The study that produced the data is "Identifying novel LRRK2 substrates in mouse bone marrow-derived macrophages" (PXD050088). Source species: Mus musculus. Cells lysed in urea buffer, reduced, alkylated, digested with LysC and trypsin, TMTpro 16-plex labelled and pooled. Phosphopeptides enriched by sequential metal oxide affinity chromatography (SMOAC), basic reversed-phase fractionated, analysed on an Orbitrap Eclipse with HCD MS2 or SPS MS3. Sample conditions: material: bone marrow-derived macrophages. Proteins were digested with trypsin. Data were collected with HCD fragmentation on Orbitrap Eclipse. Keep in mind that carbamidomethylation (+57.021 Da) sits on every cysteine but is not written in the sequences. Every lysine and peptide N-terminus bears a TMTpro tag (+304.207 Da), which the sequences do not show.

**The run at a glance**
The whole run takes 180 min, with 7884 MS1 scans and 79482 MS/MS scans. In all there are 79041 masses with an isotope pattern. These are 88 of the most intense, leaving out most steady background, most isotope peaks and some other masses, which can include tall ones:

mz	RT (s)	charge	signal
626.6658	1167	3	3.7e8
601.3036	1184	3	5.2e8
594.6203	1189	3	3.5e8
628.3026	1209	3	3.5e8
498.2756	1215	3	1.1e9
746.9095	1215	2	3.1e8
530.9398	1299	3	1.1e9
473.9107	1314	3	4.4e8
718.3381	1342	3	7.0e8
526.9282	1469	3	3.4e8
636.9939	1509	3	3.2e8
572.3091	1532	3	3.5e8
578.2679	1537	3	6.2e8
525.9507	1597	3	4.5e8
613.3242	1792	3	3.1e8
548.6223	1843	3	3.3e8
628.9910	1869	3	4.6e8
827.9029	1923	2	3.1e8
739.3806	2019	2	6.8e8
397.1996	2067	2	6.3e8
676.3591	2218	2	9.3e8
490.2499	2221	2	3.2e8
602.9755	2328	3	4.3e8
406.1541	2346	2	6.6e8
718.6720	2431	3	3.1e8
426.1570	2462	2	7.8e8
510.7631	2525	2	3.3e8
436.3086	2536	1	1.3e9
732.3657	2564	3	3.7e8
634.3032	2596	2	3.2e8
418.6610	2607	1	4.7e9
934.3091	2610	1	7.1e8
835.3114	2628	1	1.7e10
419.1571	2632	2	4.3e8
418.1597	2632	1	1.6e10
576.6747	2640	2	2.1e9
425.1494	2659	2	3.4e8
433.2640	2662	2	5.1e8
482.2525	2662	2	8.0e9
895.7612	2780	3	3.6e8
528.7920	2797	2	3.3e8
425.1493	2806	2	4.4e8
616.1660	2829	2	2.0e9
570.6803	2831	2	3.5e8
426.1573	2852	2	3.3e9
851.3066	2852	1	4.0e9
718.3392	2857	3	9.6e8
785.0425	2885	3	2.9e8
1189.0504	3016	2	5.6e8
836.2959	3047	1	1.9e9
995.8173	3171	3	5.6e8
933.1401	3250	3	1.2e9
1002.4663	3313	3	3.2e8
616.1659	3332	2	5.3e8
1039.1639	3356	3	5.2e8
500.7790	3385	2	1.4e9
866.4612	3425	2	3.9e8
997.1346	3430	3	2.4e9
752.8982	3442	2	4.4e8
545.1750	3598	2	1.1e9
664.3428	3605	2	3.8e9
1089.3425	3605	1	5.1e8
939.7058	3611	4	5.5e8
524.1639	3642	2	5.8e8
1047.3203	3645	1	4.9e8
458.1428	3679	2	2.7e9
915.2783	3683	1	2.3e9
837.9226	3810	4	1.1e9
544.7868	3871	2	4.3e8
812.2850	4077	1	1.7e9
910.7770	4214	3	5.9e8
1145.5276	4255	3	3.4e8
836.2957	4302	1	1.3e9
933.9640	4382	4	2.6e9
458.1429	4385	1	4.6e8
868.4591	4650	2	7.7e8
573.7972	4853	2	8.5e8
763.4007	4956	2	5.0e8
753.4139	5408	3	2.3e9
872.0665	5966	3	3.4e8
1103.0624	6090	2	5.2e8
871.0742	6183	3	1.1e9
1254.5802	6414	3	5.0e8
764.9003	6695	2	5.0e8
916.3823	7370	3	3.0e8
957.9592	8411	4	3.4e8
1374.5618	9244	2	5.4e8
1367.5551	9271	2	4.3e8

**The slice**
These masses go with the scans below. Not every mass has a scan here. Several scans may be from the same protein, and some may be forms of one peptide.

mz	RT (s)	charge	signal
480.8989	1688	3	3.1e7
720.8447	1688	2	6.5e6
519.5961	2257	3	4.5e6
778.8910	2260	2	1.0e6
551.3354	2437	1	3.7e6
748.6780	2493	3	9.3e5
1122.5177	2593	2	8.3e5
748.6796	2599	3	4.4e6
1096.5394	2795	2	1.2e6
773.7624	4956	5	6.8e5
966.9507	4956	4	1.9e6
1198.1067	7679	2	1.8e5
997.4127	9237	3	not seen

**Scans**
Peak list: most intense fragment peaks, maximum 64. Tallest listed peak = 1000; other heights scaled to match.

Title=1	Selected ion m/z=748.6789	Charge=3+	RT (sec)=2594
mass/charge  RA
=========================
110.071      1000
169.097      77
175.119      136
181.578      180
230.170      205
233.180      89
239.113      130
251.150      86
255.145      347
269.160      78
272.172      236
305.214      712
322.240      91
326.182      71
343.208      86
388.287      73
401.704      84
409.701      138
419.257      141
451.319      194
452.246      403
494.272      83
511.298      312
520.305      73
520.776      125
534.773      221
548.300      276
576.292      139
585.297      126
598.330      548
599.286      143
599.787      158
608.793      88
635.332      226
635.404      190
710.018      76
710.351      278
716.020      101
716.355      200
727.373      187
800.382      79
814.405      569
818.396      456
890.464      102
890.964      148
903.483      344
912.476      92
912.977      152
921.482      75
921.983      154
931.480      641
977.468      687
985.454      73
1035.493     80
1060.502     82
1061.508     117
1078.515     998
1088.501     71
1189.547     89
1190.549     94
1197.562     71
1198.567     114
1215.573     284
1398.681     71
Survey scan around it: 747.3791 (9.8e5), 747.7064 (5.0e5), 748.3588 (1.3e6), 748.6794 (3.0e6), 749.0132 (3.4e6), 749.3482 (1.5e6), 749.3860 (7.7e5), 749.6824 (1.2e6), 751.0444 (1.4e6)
Ranking:
* NESNS(ph)LHTYSESPAAPR 95%
Protein: C-type lectin domain family 4 member A (Clec4a, Q9QZ15)
Fragment ions: 110.071 (immonium H), 169.097 (internal PA), 175.119 (y1), 239.113 (internal HT), 251.150 (internal LH), 255.145 (y2-NH3), 272.172 (y2), 305.214 (cleaved tag), 326.182 (y3-NH3), 343.208 (y3), 419.257 (b1), 494.272 (y5-NH3), 511.298 (y5), 520.305 (a2), 534.773 (b7-H3PO4^2), 548.300 (b2), 585.297 (b8-H3PO4^2), 598.330 (y6), 599.286 (y11-H2O^2), 599.787 (y11-H2O^2 iso1), 635.332 (b3), 710.351 (y7-NH3), 716.020 (precursor-H3PO4^3), 716.355 (precursor-H3PO4^3 iso1), 727.373 (y7), 814.405 (y8), 818.396 (b5-H3PO4), 931.480 (b6-H3PO4), 977.468 (y9), 1060.502 (y10-H2O), 1078.515 (y10), 1197.562 (y11-H2O), 1215.573 (y11)

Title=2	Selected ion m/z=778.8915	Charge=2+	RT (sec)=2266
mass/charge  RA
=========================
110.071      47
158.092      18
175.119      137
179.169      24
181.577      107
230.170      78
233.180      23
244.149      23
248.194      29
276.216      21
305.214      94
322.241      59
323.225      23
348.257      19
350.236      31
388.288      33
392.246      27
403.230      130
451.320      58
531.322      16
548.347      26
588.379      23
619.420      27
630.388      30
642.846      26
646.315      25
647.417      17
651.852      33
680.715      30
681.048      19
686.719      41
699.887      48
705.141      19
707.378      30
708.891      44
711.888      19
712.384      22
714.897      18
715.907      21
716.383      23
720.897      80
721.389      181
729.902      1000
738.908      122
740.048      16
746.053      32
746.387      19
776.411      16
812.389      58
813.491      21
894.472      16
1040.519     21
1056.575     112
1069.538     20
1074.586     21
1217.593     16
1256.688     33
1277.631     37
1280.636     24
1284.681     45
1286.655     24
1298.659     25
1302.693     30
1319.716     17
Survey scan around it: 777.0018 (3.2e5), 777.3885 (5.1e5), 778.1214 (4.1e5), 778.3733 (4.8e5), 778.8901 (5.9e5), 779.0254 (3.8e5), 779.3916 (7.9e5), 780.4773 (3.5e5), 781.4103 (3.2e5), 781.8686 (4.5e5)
Ranking:
* SRVPS(ph)AGDVER 99%
Protein: Mitochondrial import receptor subunit TOM34 (Tomm34, Q9CYG7)
Fragment ions: 158.092 (y1-NH3), 175.119 (y1), 305.214 (cleaved tag), 392.246 (b1), 403.230 (y3), 531.322 (b2-NH3), 548.347 (b2), 619.420 (a3), 630.388 (b3-NH3), 642.846 (b10-H3PO4^2), 646.315 (y6), 647.417 (b3), 729.902 (precursor-H3PO4^2), 812.389 (y8-H3PO4), 813.491 (b5-H3PO4), 1056.575 (b8-H3PO4), 1284.681 (b10-H3PO4)

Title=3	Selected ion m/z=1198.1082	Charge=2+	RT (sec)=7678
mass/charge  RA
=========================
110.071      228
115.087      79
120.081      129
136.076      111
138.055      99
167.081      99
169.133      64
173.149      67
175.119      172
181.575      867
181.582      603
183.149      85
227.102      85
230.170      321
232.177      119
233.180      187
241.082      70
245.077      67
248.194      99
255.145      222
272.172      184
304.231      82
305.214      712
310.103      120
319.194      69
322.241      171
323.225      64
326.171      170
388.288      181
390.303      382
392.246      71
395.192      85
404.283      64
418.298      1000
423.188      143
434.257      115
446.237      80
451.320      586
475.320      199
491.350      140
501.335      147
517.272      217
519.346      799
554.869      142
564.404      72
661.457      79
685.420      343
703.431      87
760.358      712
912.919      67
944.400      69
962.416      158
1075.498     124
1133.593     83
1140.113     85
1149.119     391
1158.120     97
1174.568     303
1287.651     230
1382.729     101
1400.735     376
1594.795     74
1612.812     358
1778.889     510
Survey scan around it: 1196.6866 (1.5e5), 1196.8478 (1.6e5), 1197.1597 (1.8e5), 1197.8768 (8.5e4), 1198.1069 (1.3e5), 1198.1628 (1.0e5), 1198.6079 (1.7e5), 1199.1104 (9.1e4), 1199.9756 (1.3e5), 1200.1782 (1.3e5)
Ranking:
* LTPS(ph)PDIIVLSDNEASSPR 99%
Protein: Transcriptional repressor p66-beta (Gatad2b, Q8VHR5)
Fragment ions: 175.119 (y1), 255.145 (y2-NH3), 272.172 (y2), 305.214 (cleaved tag), 326.171 (internal PDI), 390.303 (a1), 418.298 (b1), 446.237 (y4), 491.350 (a2), 501.335 (b2-H2O), 517.272 (y5), 519.346 (b2), 685.420 (b4-H3PO4), 760.358 (y7), 944.400 (y9-H2O), 962.416 (y9), 1075.498 (y10), 1149.119 (precursor-H3PO4^2), 1174.568 (y11), 1287.651 (y12), 1382.729 (y13-H2O), 1400.735 (y13), 1594.795 (y15-H2O), 1612.812 (y15), 1778.889 (y17-H3PO4)

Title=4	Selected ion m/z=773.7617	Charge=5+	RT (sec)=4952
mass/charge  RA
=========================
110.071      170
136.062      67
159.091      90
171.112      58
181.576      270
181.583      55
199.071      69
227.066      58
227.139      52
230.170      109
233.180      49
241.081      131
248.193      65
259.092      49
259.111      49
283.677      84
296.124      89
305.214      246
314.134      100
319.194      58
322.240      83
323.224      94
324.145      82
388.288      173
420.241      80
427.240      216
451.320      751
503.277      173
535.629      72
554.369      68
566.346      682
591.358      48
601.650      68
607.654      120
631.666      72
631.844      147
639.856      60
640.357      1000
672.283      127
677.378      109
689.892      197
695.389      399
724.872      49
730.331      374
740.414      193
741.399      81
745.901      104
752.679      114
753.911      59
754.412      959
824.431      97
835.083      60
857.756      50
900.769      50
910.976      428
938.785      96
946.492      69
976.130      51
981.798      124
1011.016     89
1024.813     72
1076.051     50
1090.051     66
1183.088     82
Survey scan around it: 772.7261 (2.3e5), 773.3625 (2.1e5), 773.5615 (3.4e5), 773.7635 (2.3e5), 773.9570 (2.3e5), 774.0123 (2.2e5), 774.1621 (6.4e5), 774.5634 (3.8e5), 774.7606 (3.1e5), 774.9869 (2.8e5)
Ranking:
* RREFITGDVEPTDAESAWHS(ph)ENEEEDK 95%
Protein: Nucleosome assembly protein 1-like 4 (Nap1l4, Q78ZA7)
Fragment ions: 110.071 (immonium H), 159.091 (immonium W), 241.081 (internal EE-H2O), 259.092 (internal EE), 283.677 (y2^2), 296.124 (internal PTD-H2O), 305.214 (cleaved tag), 314.134 (internal PTD), 324.145 (internal WH), 427.240 (b8^3), 451.320 (y1), 503.277 (b10^3), 535.629 (b11^3), 566.346 (y2), 607.654 (b13^3), 631.844 (b8-NH3^2), 640.357 (b8^2), 677.378 (y3-H2O), 689.892 (b9^2), 695.389 (y3), 745.901 (b10-NH3^2), 754.412 (b10^2), 824.431 (y4), 910.976 (b13^2), 946.492 (b14^2), 1011.016 (b15^2), 1090.051 (b17^2), 1183.088 (b18^2)

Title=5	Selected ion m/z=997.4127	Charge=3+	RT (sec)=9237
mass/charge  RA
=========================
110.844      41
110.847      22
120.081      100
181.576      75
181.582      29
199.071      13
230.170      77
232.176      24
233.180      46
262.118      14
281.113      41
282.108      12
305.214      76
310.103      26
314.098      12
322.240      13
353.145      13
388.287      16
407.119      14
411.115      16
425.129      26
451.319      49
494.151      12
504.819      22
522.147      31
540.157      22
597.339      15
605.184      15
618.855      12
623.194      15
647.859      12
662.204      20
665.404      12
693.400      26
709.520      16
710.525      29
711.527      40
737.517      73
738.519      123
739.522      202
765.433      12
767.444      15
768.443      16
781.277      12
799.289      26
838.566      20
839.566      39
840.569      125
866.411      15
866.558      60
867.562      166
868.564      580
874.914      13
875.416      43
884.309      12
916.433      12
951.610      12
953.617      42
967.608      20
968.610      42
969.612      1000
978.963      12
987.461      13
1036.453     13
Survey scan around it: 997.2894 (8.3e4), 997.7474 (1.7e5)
Ranking:
* AEAVS(ph)SCDCNFQWCCT(ph)VK 25%
* AEAVSS(ph)CDCNFQWCCT(ph)VK 15%
* AEAVS(ph)S(ph)CDCNFQWCCTVK 10%
Protein: Protein Wnt-8a (Wnt8a, Q64527), if the peptide is right
Fragment ions, taking the likeliest candidate: 120.081 (immonium F), 305.214 (cleaved tag), 451.319 (y1)

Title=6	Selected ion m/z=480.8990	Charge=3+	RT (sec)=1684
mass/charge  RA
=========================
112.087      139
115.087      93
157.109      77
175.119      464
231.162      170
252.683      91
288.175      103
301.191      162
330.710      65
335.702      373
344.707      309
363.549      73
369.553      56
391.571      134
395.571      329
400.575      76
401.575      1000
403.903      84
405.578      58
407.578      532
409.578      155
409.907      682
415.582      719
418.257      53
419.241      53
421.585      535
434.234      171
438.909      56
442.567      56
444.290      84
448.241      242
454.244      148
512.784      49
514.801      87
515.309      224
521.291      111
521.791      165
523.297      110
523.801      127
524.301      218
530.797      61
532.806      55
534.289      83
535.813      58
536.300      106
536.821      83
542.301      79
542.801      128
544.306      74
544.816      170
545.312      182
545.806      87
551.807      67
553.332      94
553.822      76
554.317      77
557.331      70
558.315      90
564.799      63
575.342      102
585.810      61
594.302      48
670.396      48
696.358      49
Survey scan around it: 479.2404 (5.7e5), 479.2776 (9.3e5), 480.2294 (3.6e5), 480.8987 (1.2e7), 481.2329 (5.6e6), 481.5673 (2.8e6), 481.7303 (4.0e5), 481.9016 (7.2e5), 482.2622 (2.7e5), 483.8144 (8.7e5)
Ranking:
* RAS(ph)S(ph)PFRR 90%
Protein: Nucleolar and coiled-body phosphoprotein 1 (Nolc1, E9Q5C9)
Fragment ions: 112.087 (immonium R-NH3), 157.109 (y1-H2O), 175.119 (y1), 231.162 (b1^2), 288.175 (y4^2), 301.191 (b3-H3PO4^2), 448.241 (precursor-H3PO4^3), 557.331 (y4-H2O), 558.315 (y4-NH3), 575.342 (y4)

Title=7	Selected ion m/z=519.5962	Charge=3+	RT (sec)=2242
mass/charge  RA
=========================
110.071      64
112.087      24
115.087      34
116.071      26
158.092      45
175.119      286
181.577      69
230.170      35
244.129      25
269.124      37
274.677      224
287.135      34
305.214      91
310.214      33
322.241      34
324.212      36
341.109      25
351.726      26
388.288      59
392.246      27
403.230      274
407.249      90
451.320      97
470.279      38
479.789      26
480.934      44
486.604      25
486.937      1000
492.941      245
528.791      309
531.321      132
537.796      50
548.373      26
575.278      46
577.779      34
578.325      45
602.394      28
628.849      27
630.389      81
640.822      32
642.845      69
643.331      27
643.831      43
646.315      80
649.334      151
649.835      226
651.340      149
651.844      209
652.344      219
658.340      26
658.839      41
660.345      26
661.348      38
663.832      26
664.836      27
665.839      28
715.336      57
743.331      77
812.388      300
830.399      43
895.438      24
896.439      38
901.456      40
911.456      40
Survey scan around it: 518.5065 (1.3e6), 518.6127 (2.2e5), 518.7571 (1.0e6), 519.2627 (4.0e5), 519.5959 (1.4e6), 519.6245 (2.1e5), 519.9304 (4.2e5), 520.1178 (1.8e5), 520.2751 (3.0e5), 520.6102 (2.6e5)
The same neutral mass as scan 2, in a different charge state and at about the same time. Shared peaks include scan 2's b1, y1, y3 and y6.
Ranking:
* SRVPS(ph)AGDVER 99%
Protein: Mitochondrial import receptor subunit TOM34 (Tomm34, Q9CYG7)
Fragment ions: 112.087 (immonium R-NH3), 158.092 (y1-NH3), 175.119 (y1), 274.677 (b2^2), 287.135 (y2-NH3), 305.214 (cleaved tag), 324.212 (b3^2), 392.246 (b1), 403.230 (y3), 407.249 (b5-H3PO4^2), 486.937 (precursor-H3PO4^3), 528.791 (b8-H3PO4^2), 531.321 (b2-NH3), 575.278 (y5), 577.779 (b8^2), 578.325 (b9-H3PO4^2), 630.389 (b3-NH3), 642.845 (b10-H3PO4^2), 646.315 (y6), 715.336 (y7-H3PO4), 812.388 (y8-H3PO4)

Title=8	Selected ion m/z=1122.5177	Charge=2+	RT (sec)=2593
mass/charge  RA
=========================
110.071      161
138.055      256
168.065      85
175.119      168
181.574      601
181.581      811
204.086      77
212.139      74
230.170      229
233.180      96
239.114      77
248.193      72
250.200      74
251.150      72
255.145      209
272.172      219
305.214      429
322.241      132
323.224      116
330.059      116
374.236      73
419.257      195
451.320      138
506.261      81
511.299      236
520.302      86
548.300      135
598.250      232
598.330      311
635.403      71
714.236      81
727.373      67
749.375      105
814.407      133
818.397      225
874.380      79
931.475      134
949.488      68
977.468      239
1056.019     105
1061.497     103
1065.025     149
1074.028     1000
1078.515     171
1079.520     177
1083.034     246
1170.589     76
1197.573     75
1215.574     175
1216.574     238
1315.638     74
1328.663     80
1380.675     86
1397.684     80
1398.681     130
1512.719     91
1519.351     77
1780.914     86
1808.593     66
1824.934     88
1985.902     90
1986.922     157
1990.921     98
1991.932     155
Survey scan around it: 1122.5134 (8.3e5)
Same neutral mass as scan 1, in a different charge state and at about the same time. Recurring here: that scan's y2, y5, y6, y7, y8, y9, y10 and y11.
Ranking:
* NESNS(ph)LHTYSESPAAPR 95%
Protein: C-type lectin domain family 4 member A (Clec4a, Q9QZ15)
Fragment ions: 110.071 (immonium H), 175.119 (y1), 255.145 (y2-NH3), 272.172 (y2), 305.214 (cleaved tag), 419.257 (b1), 511.299 (y5), 520.302 (a2), 548.300 (b2), 598.330 (y6), 727.373 (y7), 749.375 (b4), 814.407 (y8), 818.397 (b5-H3PO4), 931.475 (b6-H3PO4), 977.468 (y9), 1061.497 (y10-NH3), 1078.515 (y10), 1079.520 (y10 iso1), 1197.573 (y11-H2O), 1215.574 (y11), 1216.574 (y11 iso1), 1328.663 (y12), 1397.684 (y13-H3PO4), 1398.681 (y13-H3PO4 iso1)

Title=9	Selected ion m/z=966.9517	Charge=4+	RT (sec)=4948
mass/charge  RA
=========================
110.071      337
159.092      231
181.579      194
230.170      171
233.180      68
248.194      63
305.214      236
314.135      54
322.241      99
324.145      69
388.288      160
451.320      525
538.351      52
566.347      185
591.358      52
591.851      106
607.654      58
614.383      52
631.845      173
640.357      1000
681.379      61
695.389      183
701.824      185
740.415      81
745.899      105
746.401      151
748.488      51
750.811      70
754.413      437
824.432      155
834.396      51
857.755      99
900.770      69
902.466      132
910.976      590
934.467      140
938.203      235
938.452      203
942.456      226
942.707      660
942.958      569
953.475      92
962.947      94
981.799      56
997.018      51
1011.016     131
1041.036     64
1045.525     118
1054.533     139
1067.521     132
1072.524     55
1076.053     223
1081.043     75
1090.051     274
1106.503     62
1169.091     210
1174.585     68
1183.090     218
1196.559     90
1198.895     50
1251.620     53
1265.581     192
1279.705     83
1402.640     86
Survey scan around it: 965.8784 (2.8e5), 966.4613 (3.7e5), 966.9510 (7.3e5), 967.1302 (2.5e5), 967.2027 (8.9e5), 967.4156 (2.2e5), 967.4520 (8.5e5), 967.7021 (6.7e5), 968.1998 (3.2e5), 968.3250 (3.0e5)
Same neutral mass as scan 4, in a different charge state and at about the same time. The peaks in common include scan 4's b13^3, b15^2, b17^2, b18^2, y1, y2, y3 and y4.
Ranking:
* RREFITGDVEPTDAESAWHS(ph)ENEEEDK 99%
Protein: Nucleosome assembly protein 1-like 4 (Nap1l4, Q78ZA7)
Fragment ions: 110.071 (immonium H), 159.092 (immonium W), 305.214 (cleaved tag), 314.135 (internal PTD), 324.145 (internal WH), 451.320 (y1), 566.347 (y2), 607.654 (b13^3), 631.845 (b8-NH3^2), 640.357 (b8^2), 681.379 (b9-NH3^2), 695.389 (y3), 701.824 (y9-H3PO4^2), 745.899 (b10-NH3^2), 746.401 (b10-NH3^2 iso1), 750.811 (y9^2), 754.413 (b10^2), 824.432 (y4), 902.466 (b13-NH3^2), 910.976 (b13^2), 942.456 (precursor-H3PO4^4), 942.707 (precursor-H3PO4^4 iso1), 942.958 (precursor-H3PO4^4 iso2), 953.475 (y5), 1011.016 (b15^2), 1045.525 (b16-H2O^2), 1054.533 (b16^2), 1067.521 (y6), 1081.043 (b17-H2O^2), 1090.051 (b17^2), 1174.585 (b18-NH3^2), 1183.090 (b18^2), 1196.559 (y7), 1251.620 (b19^2), 1265.581 (y8-H3PO4), 1279.705 (b8), 1402.640 (y9-H3PO4)

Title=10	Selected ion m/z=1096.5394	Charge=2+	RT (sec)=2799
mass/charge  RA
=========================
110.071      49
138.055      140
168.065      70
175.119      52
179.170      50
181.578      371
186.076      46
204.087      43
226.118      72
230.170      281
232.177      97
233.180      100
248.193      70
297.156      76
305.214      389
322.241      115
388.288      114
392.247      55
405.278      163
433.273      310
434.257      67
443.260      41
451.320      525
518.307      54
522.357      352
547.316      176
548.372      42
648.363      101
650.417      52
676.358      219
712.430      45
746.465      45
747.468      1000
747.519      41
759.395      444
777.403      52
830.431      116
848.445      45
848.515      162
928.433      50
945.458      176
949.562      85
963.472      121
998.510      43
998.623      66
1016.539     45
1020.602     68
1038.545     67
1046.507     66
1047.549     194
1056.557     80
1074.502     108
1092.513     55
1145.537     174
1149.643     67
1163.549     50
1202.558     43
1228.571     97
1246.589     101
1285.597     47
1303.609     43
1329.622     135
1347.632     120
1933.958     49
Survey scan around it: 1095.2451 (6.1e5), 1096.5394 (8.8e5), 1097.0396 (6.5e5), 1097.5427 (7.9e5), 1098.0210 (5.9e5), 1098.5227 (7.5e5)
Ranking:
* QNET(ph)ADEATTPQAK 70%
* QNETADEAT(ph)TPQAK 25%
Protein: Nucleolar and coiled-body phosphoprotein 1 (Nolc1, E9Q5C9)
Fragment ions, taking the likeliest candidate: 226.118 (internal PQ), 297.156 (internal PQA), 305.214 (cleaved tag), 405.278 (a1), 433.273 (b1), 451.320 (y1), 522.357 (y2), 547.316 (b2), 648.363 (a3), 650.417 (y3), 676.358 (b3), 747.468 (y4), 759.395 (b4-H3PO4), 830.431 (b5-H3PO4), 848.515 (y5), 945.458 (b6-H3PO4), 949.562 (y6), 1020.602 (y7), 1047.549 (precursor-H3PO4^2), 1074.502 (b7-H3PO4), 1145.537 (b8-H3PO4), 1149.643 (y8), 1246.589 (b9-H3PO4), 1347.632 (b10-H3PO4)

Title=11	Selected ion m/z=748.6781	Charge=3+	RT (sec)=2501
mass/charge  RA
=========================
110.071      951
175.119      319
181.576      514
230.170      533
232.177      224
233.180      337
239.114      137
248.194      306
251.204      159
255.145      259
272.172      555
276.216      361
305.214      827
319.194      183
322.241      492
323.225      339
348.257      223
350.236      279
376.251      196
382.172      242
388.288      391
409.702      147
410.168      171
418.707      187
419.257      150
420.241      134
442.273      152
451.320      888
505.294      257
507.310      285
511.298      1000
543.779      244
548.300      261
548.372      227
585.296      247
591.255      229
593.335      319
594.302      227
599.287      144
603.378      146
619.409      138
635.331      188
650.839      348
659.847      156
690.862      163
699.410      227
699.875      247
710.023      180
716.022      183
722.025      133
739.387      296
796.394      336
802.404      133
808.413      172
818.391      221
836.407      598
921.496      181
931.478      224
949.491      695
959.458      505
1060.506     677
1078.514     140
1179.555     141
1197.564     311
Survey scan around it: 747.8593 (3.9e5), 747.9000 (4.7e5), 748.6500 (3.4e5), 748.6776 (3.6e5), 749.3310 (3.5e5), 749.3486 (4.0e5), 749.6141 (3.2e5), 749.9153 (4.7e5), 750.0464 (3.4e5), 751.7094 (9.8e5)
The same precursor as scan 1, but 2 min earlier. A modification may sit on another residue here, which would move the fragments between the two sites. Recurring here: that scan's b1, b2, b3, y1, y2 and y5.
Ranking:
* NESNSLHTYSES(ph)PAAPR 95%
Protein: C-type lectin domain family 4 member A (Clec4a, Q9QZ15)
Fragment ions: 110.071 (immonium H), 175.119 (y1), 239.114 (internal HT), 255.145 (y2-NH3), 272.172 (y2), 305.214 (cleaved tag), 419.257 (b1), 511.298 (y5), 543.779 (b7^2), 548.300 (b2), 585.296 (b8-H2O^2), 594.302 (b8^2), 599.287 (y11-H3PO4^2), 635.331 (b3), 716.022 (precursor-H3PO4^3), 796.394 (y8-H3PO4), 808.413 (a5), 818.391 (b5-H2O), 836.407 (b5), 921.496 (a6), 931.478 (b6-H2O), 949.491 (b6), 959.458 (y9-H3PO4), 1060.506 (y10-H3PO4), 1197.564 (y11-H3PO4)

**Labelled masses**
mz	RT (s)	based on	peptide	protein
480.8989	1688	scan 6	RAS(ph)S(ph)PFRR	Nolc1
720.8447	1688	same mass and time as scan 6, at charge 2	RAS(ph)S(ph)PFRR	Nolc1
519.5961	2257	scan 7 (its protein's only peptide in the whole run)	SRVPS(ph)AGDVER	Tomm34 (rests on one peptide)
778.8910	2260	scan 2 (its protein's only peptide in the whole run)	SRVPS(ph)AGDVER	Tomm34 (rests on one peptide)
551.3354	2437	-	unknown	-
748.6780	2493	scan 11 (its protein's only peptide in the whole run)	NESNSLHTYSES(ph)PAAPR	Clec4a (rests on one peptide)
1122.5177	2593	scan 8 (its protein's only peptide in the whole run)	NESNS(ph)LHTYSESPAAPR	Clec4a (rests on one peptide)
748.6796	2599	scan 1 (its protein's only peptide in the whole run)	NESNS(ph)LHTYSESPAAPR	Clec4a (rests on one peptide)
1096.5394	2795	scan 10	QNET(ph)ADEATTPQAK (site uncertain)	Nolc1
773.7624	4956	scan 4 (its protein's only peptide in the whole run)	RREFITGDVEPTDAESAWHS(ph)ENEEEDK	Nap1l4 (rests on one peptide)
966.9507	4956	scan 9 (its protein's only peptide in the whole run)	RREFITGDVEPTDAESAWHS(ph)ENEEEDK	Nap1l4 (rests on one peptide)
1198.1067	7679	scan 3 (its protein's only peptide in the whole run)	LTPS(ph)PDIIVLSDNEASSPR	Gatad2b (rests on one peptide)
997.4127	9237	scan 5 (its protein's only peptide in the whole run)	AEAVS(ph)SCDCNFQWCCT(ph)VK (only a guess)	Wnt8a, if the peptide is right (rests on one peptide)

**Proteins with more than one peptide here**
- Scans 6 and 10: 2 peptides of Nucleolar and coiled-body phosphoprotein 1 (Nolc1, E9Q5C9). These scans cover residues 591-604 and 623-630 of its 702 residues.